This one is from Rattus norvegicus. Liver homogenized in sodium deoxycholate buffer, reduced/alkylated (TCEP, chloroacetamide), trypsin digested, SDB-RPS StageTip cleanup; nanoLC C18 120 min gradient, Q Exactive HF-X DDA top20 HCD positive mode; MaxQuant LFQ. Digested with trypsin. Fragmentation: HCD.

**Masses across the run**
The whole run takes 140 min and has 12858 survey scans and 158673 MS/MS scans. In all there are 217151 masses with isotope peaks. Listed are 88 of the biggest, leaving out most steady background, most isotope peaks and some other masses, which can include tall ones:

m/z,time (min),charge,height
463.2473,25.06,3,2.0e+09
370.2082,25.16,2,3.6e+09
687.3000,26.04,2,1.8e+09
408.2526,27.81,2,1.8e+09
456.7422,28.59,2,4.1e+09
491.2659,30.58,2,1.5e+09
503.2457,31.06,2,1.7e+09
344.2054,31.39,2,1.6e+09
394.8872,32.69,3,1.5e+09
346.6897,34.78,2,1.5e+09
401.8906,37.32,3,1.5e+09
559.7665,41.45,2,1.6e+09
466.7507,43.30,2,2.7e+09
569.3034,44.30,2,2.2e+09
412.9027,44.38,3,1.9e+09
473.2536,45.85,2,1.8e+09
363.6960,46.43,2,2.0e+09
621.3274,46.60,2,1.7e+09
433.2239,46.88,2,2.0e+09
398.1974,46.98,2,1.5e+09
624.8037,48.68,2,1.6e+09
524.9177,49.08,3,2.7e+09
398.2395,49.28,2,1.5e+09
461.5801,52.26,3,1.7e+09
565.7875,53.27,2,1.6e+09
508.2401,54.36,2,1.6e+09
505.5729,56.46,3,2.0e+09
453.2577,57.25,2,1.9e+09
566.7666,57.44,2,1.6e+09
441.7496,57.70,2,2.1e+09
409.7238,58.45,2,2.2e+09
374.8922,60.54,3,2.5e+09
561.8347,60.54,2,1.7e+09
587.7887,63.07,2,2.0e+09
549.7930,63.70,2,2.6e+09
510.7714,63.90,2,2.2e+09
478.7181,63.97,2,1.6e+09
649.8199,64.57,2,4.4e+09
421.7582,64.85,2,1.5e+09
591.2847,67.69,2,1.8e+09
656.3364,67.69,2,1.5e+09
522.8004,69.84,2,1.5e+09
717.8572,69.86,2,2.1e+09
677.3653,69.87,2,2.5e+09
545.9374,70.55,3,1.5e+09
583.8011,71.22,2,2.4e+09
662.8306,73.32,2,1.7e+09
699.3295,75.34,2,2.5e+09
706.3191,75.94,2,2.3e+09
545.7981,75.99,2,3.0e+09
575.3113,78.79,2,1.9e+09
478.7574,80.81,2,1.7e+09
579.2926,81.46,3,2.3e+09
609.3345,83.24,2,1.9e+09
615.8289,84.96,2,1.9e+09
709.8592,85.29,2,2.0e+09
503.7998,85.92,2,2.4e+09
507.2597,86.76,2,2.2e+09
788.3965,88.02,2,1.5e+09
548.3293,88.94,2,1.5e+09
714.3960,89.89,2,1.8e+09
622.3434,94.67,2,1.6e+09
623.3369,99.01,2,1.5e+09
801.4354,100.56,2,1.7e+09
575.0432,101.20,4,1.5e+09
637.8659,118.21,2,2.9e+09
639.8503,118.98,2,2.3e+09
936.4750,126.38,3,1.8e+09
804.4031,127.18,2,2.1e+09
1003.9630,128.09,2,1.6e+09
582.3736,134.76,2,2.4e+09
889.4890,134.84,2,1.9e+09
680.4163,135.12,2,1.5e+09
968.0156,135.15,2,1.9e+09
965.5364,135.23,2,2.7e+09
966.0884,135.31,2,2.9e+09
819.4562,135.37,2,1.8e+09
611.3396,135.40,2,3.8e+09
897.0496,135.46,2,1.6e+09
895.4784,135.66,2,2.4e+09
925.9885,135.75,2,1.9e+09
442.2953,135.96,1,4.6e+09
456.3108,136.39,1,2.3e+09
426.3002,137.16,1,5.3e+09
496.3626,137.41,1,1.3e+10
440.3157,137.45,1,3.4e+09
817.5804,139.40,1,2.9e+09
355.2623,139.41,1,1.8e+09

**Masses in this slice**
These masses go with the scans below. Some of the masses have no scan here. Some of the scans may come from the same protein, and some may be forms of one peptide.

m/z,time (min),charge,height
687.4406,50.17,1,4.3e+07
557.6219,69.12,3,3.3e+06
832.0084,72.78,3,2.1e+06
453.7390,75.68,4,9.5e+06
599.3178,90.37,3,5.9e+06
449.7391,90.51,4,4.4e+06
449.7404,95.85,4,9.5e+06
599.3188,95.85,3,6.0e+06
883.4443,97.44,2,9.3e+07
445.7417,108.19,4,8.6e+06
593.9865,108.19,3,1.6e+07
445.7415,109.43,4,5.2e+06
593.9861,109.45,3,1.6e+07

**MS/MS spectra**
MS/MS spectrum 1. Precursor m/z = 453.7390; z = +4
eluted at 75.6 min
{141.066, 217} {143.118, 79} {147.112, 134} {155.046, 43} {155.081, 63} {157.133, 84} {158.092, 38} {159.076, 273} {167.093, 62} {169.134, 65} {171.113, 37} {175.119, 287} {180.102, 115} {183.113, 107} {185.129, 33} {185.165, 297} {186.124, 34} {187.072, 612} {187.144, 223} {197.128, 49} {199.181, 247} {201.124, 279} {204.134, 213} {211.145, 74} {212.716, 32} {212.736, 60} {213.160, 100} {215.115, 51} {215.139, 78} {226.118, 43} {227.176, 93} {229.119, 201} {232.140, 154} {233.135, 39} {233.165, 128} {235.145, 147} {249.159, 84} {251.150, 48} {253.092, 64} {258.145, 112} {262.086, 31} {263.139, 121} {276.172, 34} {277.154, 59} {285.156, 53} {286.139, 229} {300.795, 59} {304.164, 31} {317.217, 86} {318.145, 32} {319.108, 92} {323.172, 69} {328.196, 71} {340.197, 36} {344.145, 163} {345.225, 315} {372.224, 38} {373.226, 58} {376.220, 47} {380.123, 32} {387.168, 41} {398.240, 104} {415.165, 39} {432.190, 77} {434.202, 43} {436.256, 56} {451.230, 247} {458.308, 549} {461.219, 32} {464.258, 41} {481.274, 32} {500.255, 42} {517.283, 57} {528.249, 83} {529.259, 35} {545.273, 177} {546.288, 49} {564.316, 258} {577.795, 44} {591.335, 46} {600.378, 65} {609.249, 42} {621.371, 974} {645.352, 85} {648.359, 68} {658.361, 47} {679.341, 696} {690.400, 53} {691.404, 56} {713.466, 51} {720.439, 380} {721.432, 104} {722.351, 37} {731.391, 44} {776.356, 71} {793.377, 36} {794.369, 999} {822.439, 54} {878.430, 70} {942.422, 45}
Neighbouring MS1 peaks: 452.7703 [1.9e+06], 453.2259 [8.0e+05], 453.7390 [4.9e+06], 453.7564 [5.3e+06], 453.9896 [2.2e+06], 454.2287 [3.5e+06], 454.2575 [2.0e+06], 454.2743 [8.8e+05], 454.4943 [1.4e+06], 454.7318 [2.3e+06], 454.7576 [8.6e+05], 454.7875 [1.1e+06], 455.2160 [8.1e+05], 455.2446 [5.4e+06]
Proposed peptide: LLGNM(+15.99)IVIM(+31.99)MGHHLGK (unlikely, 20%); else LLGNM(+15.99)IVIMM(+31.99)GHHLGK (unlikely, 20%); else anything else (possible, 60%)
The doubt is over which residue is modified.
Interpreted peaks, assuming the first: y1 = 147.112, y2 = 204.134, y3 = 317.217, y5 = 591.335, y6 = 648.359, y8 = 942.422, y10^2+ = 577.795, y14^2+ = 793.377, y14^3+ = 529.259, b2 = 227.176, b4 = 398.240, b5 = 545.273, b6 = 658.361, y2-18 = 186.124, b5-64 = 481.274, b5-17 = 528.249, a2 = 199.181, a5 = 517.283

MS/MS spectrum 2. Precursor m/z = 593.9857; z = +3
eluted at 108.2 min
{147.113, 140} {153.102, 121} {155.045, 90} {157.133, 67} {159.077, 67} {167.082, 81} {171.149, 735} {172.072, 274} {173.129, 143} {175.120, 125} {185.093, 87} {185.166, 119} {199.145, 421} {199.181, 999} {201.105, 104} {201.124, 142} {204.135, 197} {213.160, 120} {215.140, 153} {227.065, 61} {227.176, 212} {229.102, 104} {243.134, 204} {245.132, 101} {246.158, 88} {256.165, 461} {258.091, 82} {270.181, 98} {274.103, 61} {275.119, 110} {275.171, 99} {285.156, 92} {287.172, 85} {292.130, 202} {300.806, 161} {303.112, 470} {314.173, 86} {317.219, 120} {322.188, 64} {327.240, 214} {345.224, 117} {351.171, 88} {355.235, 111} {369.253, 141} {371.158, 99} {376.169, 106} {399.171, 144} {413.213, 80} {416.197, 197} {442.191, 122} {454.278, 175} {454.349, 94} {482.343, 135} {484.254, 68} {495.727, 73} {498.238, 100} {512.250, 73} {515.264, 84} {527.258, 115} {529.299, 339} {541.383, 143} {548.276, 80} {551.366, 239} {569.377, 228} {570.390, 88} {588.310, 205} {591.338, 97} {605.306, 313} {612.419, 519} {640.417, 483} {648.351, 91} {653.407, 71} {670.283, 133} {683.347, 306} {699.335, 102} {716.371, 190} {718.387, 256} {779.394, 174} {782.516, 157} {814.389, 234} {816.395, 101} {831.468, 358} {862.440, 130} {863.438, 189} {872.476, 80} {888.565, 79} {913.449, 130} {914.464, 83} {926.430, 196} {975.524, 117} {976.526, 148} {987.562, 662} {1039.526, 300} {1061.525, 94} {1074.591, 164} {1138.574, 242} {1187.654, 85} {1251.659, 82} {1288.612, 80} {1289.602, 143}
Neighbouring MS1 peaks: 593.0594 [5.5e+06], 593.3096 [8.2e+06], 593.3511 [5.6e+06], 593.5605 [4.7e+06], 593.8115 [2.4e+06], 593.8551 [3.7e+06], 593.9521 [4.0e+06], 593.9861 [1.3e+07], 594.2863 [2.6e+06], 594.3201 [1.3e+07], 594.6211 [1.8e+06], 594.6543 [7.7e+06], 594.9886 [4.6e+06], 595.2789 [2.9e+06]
Proposed peptide: LLGNMIVIM(+15.99)MGHHLGK (probable, 95%)
Interpreted peaks: y1 = 147.113, y2 = 204.135, y3 = 317.219, y4 = 454.278, y5 = 591.338, y6 = 648.351, y7 = 779.394, y8 = 926.430, y9 = 1039.526, y10 = 1138.574, y11 = 1251.659, b2 = 227.176, y8-64 = 862.440, y9-64 = 975.524, y10-64 = 1074.591, y12-17^2+ = 683.347, b5-17 = 512.250, a2 = 199.181, precursor-17^3+ = 588.310, internal LGN = 285.156, internal GNM = 303.112, internal LGNM = 416.197

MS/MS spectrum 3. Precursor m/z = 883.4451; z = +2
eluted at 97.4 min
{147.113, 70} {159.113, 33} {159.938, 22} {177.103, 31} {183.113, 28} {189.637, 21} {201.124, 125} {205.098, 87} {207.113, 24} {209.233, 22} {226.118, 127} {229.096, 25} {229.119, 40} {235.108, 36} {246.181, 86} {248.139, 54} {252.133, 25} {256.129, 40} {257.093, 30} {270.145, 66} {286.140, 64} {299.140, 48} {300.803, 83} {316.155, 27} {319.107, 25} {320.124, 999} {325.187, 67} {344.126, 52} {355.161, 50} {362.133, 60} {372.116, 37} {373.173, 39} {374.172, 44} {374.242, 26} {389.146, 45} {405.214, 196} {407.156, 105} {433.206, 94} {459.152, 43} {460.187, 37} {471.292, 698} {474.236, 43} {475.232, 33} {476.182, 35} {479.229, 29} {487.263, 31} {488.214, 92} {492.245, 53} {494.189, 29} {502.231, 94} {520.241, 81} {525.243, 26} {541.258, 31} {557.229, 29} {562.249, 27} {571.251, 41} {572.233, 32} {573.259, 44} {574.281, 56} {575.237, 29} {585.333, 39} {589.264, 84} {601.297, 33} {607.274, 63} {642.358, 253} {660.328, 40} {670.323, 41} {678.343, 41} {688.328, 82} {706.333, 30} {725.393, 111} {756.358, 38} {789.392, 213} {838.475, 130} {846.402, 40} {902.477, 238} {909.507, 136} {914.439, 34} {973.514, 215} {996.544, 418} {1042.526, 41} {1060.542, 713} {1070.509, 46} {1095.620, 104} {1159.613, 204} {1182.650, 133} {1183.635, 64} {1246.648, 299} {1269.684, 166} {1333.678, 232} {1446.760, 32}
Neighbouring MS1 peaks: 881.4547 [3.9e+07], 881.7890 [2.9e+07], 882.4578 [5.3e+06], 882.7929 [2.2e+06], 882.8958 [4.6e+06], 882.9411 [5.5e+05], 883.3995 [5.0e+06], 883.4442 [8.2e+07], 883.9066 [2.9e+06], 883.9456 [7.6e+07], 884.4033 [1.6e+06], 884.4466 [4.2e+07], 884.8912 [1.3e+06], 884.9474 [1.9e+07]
Proposed peptide: FGDLSSVSAIM(+15.99)GNPQVK (confident, 99%)
Interpreted peaks: y1 = 147.113, y2 = 246.181, y3 = 374.242, y4 = 471.292, y5 = 585.333, y6 = 642.358, y7 = 789.392, y8 = 902.477, y9 = 973.514, y9^2+ = 487.263, y10 = 1060.542, y11 = 1159.613, y12 = 1246.648, y13 = 1333.678, y14 = 1446.760, b2 = 205.098, b3 = 320.124, b4 = 433.206, b5 = 520.241, b6 = 607.274, y7-64 = 725.393, y8-64 = 838.475, y10-64 = 996.544, y10-18 = 1042.526, y11-64 = 1095.620, y12-64 = 1182.650, y13-64 = 1269.684, b5-18 = 502.231, b6-18 = 589.264, b7-18 = 688.328, b9-18 = 846.402, a2 = 177.103, a4 = 405.214, a5 = 492.245, internal LS-18 = 183.113, internal LS = 201.124, internal PQ = 226.118, internal DL = 229.119, internal GDL = 286.140, internal M(+15.99)GN = 319.107, internal PQV = 325.187, internal GDLS = 373.173

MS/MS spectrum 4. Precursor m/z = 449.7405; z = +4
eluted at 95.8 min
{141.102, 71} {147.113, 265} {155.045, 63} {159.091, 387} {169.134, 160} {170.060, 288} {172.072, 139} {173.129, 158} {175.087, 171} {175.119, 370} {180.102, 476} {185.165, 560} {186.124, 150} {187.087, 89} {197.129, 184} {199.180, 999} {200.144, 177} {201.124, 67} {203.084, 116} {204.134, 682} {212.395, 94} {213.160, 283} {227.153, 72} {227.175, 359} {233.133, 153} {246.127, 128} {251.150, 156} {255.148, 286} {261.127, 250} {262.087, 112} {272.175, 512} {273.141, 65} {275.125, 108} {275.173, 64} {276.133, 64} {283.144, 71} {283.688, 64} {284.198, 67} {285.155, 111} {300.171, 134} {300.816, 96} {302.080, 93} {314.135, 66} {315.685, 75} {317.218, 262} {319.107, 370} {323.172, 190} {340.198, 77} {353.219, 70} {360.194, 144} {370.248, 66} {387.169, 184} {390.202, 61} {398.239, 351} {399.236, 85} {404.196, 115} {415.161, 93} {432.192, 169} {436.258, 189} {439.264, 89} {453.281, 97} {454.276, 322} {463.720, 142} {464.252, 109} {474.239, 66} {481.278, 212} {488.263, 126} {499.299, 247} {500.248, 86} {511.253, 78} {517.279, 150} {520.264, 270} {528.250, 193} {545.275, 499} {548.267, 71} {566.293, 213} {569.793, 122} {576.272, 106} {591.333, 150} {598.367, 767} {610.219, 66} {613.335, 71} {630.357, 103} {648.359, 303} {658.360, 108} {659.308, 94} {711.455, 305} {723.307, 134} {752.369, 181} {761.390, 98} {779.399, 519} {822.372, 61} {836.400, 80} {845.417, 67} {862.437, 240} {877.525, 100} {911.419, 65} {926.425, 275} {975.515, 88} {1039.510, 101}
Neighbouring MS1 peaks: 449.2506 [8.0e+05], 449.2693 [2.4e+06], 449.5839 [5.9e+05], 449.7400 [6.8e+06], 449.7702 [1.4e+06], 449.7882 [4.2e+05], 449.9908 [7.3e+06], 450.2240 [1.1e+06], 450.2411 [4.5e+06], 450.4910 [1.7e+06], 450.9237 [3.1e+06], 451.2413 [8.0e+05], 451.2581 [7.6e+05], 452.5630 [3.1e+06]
Relative to scan 2, the neutral mass is about 16.00 Da heavier. Shared peaks include that scan's y2, y3, y4, y5, y6, y7, y8 and y9.
Proposed peptide: LLGNM(+15.99)IVIM(+15.99)MGHHLGK (confident, 99%)
Interpreted peaks: y1 = 147.113, y2 = 204.134, y3 = 317.218, y4 = 454.276, y5 = 591.333, y6 = 648.359, y7 = 779.399, y7^2+ = 390.202, y8 = 926.425, y8^2+ = 463.720, y9 = 1039.510, y9^2+ = 520.264, y10^2+ = 569.793, b2 = 227.175, b3 = 284.198, b4 = 398.239, b5 = 545.275, b6 = 658.360, y2-18 = 186.124, y8-64 = 862.437, y9-64 = 975.515, y9-64^2+ = 488.263, b5-64 = 481.278, b5-17 = 528.250, a2 = 199.180, a4 = 370.248, a5 = 517.279, internal LGN = 285.155, internal GNM(+15.99) = 319.107, internal M(+15.99)IV = 360.194, internal LGNM(+15.99) = 432.192, internal NM(+15.99)IV = 474.239
Likely interfering peptide: WLVQVPR (2+), giving y1 = 175.119, b2 = 300.171, b3 = 399.236, y4 = 499.299, y5 = 598.367, y6 = 711.455

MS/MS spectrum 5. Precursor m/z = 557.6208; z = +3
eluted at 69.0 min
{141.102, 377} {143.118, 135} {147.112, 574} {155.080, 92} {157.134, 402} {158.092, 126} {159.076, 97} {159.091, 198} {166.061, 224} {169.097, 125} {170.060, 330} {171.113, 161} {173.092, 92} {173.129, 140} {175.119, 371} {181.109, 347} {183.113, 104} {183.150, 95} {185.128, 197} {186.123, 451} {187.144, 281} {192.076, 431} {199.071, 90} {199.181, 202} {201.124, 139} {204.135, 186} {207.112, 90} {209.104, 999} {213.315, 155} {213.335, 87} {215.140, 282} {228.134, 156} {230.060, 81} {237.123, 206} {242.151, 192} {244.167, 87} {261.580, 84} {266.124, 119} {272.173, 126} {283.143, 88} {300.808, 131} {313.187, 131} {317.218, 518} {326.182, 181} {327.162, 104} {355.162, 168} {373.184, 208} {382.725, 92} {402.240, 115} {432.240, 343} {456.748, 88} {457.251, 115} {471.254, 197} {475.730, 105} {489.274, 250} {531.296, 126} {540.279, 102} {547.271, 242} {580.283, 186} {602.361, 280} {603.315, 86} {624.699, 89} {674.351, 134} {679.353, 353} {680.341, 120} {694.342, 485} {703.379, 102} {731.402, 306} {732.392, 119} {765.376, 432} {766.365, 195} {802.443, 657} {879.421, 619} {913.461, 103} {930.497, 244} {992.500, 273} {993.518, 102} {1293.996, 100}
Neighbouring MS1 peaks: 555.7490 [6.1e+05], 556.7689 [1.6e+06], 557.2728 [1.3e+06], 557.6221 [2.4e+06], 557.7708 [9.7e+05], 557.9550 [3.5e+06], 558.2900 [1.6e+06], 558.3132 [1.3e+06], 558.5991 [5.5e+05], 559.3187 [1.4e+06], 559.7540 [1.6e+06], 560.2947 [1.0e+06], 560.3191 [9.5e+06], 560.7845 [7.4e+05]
Proposed peptide: AHGEK(+57.02)VINAFDDGLK (likely, 65%); else AHGE(+57.02)KVINAFDDGLK (unlikely, 5%); else anything else (unlikely, 30%)
The doubt is over which residue is modified.
Interpreted peaks, assuming the first: y1 = 147.112, y3 = 317.218, y4 = 432.240, y5 = 547.271, y6 = 694.342, y7 = 765.376, y8 = 879.421, y9 = 992.500, b2 = 209.104, b3 = 266.124, b5 = 580.283, b6 = 679.353, a2 = 181.109, internal GEK(+57.02)V = 471.254

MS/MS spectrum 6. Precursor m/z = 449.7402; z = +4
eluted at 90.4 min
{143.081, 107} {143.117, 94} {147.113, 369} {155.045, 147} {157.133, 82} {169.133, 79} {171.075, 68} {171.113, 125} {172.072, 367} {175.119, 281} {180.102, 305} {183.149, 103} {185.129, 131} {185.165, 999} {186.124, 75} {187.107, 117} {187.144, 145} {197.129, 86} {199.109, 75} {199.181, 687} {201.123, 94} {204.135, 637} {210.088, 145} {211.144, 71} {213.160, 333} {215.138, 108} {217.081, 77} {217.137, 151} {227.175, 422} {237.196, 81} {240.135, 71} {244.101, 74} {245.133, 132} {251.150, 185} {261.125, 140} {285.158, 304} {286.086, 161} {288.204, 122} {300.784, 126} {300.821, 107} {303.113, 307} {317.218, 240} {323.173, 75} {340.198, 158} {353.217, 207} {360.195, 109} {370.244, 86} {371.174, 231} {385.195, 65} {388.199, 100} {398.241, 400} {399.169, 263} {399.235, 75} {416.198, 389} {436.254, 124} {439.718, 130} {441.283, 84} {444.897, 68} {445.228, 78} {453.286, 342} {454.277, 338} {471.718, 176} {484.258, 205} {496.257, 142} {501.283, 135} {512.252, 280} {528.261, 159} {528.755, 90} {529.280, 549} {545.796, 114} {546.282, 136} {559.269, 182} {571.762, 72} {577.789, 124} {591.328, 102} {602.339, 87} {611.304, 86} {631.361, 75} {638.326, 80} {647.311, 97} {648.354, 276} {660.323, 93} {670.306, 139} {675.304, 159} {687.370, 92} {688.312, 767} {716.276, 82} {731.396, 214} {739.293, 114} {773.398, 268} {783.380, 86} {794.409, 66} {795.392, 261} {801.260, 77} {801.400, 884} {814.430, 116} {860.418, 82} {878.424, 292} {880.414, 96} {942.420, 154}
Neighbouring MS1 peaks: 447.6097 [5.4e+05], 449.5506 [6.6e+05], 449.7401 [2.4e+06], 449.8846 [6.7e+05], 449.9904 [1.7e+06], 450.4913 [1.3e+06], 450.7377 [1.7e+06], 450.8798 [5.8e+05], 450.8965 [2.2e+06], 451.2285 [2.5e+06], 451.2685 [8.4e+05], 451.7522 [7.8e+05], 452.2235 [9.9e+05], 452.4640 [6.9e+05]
Same precursor as scan 4, but 5 min earlier. A modification may sit on another residue here, which would move the fragments between the two sites. Shared peaks include that scan's b2, b4, y1, y2, y3, y4, y5 and y6.
Proposed peptide: LLGNMIVIM(+15.99)M(+15.99)GHHLGK (confident, 99%)
Interpreted peaks: y1 = 147.113, y2 = 204.135, y3 = 317.218, y4 = 454.277, y5 = 591.328, y6 = 648.354, y7 = 795.392, y8 = 942.420, y8^2+ = 471.718, y9^2+ = 528.261, y10^2+ = 577.789, b2 = 227.175, b4 = 398.241, b5 = 529.280, y2-18 = 186.124, y2-17 = 187.107, y7-64 = 731.396, y8-64 = 878.424, y8-64^2+ = 439.718, y9-64^2+ = 496.257, y10-64^2+ = 545.796, b5-17 = 512.252, a2 = 199.181, a4 = 370.244, a5 = 501.283, internal LGN = 285.158, internal GNM = 303.113, internal VIM(+15.99) = 360.195, internal LGNM = 416.198, internal GHHL = 445.228

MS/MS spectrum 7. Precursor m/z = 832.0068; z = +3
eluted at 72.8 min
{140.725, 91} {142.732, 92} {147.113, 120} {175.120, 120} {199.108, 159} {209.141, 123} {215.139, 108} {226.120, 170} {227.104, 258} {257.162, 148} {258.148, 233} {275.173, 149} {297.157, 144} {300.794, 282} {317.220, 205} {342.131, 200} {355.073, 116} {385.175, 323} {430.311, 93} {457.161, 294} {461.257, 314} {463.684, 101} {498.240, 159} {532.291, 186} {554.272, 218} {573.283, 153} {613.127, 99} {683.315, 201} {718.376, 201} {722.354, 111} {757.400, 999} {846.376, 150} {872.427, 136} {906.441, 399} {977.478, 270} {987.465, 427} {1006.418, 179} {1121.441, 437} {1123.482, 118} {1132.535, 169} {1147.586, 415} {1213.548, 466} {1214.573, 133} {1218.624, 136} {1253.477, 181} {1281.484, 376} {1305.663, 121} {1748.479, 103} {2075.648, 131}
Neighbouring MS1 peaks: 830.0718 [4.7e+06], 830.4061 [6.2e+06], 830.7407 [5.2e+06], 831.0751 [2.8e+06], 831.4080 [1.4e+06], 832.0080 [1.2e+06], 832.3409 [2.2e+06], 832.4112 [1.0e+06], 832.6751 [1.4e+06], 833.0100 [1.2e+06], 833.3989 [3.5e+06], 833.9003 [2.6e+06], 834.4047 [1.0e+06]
Proposed peptide: GPVYHEYC(+57.02)DC(+57.02)PEDDPQAWQK (confident, 99%)
Interpreted peaks: y1 = 147.113, y2 = 275.173, y3 = 461.257, y4 = 532.291, y6 = 757.400, y7 = 872.427, y8 = 987.465, y10 = 1213.548, b5 = 554.272, b6 = 683.315, b7 = 846.376, b8 = 1006.418, b9 = 1121.441, b10 = 1281.484, y2-18 = 257.162, y2-17 = 258.148, a10 = 1253.477, internal PE-28 = 199.108, internal PQ = 226.120, internal PE = 227.104, internal PQA = 297.157, internal PED = 342.131, internal PEDD = 457.161

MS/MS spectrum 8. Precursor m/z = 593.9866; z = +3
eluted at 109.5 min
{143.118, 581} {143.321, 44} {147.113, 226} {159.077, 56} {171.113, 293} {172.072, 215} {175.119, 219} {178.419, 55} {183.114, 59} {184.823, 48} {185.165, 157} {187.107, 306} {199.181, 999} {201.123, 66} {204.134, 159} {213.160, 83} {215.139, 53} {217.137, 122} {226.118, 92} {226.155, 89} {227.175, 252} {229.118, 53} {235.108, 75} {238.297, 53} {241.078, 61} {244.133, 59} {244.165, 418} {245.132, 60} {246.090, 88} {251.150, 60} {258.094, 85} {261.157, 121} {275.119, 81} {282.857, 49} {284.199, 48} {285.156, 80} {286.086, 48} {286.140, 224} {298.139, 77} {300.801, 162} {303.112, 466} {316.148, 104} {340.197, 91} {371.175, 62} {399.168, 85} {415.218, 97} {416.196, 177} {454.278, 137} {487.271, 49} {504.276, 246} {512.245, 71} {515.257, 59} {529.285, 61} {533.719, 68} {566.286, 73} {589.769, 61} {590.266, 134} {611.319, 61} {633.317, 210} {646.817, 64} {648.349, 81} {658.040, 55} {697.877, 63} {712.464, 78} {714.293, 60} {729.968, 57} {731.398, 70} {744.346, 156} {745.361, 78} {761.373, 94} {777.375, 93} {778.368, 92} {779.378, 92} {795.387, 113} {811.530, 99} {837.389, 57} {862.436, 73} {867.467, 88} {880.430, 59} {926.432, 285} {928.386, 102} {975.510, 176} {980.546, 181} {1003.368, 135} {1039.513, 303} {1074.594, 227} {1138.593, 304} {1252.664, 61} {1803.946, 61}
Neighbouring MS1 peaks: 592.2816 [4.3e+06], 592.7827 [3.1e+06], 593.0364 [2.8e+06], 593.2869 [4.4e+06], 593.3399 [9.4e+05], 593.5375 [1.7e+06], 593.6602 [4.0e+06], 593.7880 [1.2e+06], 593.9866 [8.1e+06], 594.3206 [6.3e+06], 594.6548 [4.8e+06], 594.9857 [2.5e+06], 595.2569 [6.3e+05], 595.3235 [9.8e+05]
Same precursor as scan 2. A modification may sit on another residue here, which would move the fragments between the two sites. Recurring here: scan 2's b2, y1, y2, y4, y6, y8, y9 and y10.
Proposed peptide: LLGNMIVIMM(+15.99)GHHLGK (probable, 95%)
Interpreted peaks: y1 = 147.113, y2 = 204.134, y4 = 454.278, y6 = 648.349, y7 = 795.387, y8 = 926.432, y9 = 1039.513, y10 = 1138.593, b2 = 227.175, b3 = 284.199, b5 = 529.285, y2-17 = 187.107, y7-64 = 731.398, y7-17 = 778.368, y8-64 = 862.436, y10-64 = 1074.594, b5-17 = 512.245, a2 = 199.181, internal LGN = 285.156, internal GNM = 303.112, internal LGNM = 416.196, y7-17 isotope = 779.378

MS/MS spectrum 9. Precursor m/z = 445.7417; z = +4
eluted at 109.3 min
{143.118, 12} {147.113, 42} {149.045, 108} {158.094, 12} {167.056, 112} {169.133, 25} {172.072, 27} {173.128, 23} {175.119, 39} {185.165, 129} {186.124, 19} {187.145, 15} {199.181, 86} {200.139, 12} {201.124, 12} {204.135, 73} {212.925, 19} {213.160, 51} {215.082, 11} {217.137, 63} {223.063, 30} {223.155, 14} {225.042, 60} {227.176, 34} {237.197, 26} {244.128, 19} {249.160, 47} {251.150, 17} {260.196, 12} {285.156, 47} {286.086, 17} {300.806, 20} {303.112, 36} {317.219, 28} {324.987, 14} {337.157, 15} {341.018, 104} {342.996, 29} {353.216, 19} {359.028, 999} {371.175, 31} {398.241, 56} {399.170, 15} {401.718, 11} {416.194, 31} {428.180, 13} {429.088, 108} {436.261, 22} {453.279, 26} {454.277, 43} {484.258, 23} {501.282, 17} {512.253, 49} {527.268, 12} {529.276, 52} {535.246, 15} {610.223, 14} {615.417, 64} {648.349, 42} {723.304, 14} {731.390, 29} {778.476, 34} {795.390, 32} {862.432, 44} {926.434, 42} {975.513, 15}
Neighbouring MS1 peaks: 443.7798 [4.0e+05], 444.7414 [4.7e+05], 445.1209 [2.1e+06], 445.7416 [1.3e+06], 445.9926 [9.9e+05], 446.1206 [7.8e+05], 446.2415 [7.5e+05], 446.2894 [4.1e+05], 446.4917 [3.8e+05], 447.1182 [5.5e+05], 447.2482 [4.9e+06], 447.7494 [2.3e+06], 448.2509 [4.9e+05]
The same neutral mass as scan 8, at another charge and at about the same time. Recurring here: that scan's b2, b5, y1, y2, y4, y6, y7 and y8.
Proposed peptide: LLGNMIVIMM(+15.99)GHHLGK (likely, 80%); else LLGNMIVIM(+15.99)MGHHLGK (unlikely, 15%)
The doubt is over which residue is modified.
Interpreted peaks, assuming the first: y1 = 147.113, y2 = 204.135, y3 = 317.219, y4 = 454.277, y6 = 648.349, y7 = 795.390, y8 = 926.434, b2 = 227.176, b4 = 398.241, b5 = 529.276, y2-18 = 186.124, y7-64 = 731.390, y8-64 = 862.432, y9-64 = 975.513, b5-17 = 512.253, a2 = 199.181, a5 = 501.282

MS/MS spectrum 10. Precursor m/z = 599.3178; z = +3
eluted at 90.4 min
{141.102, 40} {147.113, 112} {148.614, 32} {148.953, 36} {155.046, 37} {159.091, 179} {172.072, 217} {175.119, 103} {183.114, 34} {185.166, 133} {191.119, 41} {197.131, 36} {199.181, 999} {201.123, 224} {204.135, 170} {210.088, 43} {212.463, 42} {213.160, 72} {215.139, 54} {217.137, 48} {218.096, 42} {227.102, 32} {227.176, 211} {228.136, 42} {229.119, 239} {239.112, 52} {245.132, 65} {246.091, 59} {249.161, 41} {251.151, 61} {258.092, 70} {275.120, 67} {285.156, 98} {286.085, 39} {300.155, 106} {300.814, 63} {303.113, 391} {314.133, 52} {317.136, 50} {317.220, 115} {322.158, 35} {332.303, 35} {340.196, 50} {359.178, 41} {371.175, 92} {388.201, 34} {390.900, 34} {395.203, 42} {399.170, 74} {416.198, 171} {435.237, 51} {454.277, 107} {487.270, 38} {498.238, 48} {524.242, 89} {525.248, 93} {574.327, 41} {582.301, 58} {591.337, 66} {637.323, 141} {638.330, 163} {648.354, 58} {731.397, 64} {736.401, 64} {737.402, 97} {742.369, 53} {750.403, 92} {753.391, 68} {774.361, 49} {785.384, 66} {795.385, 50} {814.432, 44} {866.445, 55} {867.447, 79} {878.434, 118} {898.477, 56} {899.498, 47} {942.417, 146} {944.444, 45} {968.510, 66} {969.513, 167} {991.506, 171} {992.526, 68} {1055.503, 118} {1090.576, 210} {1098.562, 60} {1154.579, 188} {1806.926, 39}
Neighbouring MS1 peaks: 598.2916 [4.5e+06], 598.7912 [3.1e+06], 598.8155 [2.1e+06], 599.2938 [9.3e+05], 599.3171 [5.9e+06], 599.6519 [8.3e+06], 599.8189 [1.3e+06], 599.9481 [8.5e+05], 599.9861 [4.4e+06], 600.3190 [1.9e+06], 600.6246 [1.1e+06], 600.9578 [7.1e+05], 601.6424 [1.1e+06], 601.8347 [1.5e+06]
Same neutral mass as scan 6, in a different charge state and at about the same time. Shared peaks include that scan's y1, y2, y3, y4, y5, y6, y7 and y8.
Proposed peptide: LLGNMIVIM(+15.99)M(+15.99)GHHLGK (confident, 99%)
Interpreted peaks: y1 = 147.113, y2 = 204.135, y3 = 317.220, y4 = 454.277, y5 = 591.337, y6 = 648.354, y7 = 795.385, y8 = 942.417, y9 = 1055.503, y10 = 1154.579, y14^2+ = 785.384, b2 = 227.176, y7-64 = 731.397, y8-64 = 878.434, y10-64 = 1090.576, y14-64^2+ = 753.391, a2 = 199.181, precursor^2+ = 898.477, internal LGN = 285.156, internal GNM = 303.113, internal NMI = 359.178, internal LGNM = 416.198

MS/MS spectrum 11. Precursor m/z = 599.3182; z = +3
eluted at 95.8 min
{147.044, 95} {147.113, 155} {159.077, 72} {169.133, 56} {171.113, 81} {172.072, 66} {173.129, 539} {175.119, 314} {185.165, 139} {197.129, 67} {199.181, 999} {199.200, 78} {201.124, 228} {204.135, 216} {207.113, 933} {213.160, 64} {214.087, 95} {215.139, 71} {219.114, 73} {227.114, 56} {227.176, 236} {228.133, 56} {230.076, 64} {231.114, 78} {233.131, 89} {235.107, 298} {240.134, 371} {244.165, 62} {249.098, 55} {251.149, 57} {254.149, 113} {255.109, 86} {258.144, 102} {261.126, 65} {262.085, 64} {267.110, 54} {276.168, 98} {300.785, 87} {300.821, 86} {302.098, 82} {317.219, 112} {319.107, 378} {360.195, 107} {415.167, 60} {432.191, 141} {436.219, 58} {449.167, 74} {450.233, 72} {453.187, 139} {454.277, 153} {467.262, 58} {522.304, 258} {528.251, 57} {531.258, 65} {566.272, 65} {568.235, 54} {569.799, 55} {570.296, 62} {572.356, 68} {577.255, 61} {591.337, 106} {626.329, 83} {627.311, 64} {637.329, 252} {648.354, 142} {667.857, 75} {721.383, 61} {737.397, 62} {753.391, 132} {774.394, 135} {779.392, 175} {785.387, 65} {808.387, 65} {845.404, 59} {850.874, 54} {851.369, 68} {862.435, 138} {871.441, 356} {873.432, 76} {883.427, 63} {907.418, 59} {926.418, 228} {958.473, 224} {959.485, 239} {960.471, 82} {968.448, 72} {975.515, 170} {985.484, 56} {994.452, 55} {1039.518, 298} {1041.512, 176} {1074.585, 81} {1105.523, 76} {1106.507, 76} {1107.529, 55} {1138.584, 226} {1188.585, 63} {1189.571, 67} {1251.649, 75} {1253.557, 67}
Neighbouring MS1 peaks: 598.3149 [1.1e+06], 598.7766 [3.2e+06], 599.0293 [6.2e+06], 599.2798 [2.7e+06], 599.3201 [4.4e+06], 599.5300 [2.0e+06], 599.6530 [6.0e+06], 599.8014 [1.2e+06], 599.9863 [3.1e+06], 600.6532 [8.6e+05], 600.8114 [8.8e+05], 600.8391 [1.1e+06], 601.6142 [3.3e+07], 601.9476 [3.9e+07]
The same neutral mass as scan 4, at another charge and at about the same time. Recurring here: scan 4's y3, y4, y5, y6, y7, y8, y9 and y10^2+.
Proposed peptide: LLGNM(+15.99)IVIM(+15.99)MGHHLGK (probable, 95%)
Interpreted peaks: y1 = 147.113, y2 = 204.135, y3 = 317.219, y4 = 454.277, y5 = 591.337, y6 = 648.354, y7 = 779.392, y8 = 926.418, y9 = 1039.518, y10 = 1138.584, y10^2+ = 569.799, y11 = 1251.649, y11^2+ = 626.329, y14^2+ = 785.387, b2 = 227.176, y8-64 = 862.435, y9-64 = 975.515, y10-64 = 1074.585, y14-64^2+ = 753.391, b5-17 = 528.251, b11-17 = 1188.585, a2 = 199.181, internal GNM(+15.99) = 319.107, internal M(+15.99)IV = 360.195, internal LGNM(+15.99) = 432.191, y10^2+ isotope = 570.296

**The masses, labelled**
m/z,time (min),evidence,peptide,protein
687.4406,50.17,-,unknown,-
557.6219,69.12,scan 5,AHGEK(+57.02)VINAFDDGLK (uncertain),"a variant or close relative of Hbb, if the peptide is right"
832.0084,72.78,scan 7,GPVYHEYC(+57.02)DC(+57.02)PEDDPQAWQK,Poglut3
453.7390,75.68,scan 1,LLGNM(+15.99)IVIM(+31.99)MGHHLGK (only a guess),"a variant or close relative of Hbb, if the peptide is right"
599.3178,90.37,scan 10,LLGNMIVIM(+15.99)M(+15.99)GHHLGK,a variant or close relative of Hbb
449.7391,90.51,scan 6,LLGNMIVIM(+15.99)M(+15.99)GHHLGK,a variant or close relative of Hbb
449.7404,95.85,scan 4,LLGNM(+15.99)IVIM(+15.99)MGHHLGK,a variant or close relative of Hbb
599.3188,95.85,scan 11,LLGNM(+15.99)IVIM(+15.99)MGHHLGK,a variant or close relative of Hbb
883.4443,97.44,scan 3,FGDLSSVSAIM(+15.99)GNPQVK,a variant or close relative of Hbb
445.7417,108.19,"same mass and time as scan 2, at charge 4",LLGNMIVIM(+15.99)MGHHLGK,a variant or close relative of Hbb
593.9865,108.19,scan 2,LLGNMIVIM(+15.99)MGHHLGK,a variant or close relative of Hbb
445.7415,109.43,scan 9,LLGNMIVIMM(+15.99)GHHLGK (site uncertain),a variant or close relative of Hbb
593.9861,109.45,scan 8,LLGNMIVIMM(+15.99)GHHLGK,a variant or close relative of Hbb

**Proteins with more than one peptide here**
- Scans 2, 3, 4, 6, 8, 9, 10 and 11: 2 peptides of Hemoglobin subunit beta-1 (Hbb, P02091) or of its close relatives. Scans 1 and 5 may belong here too.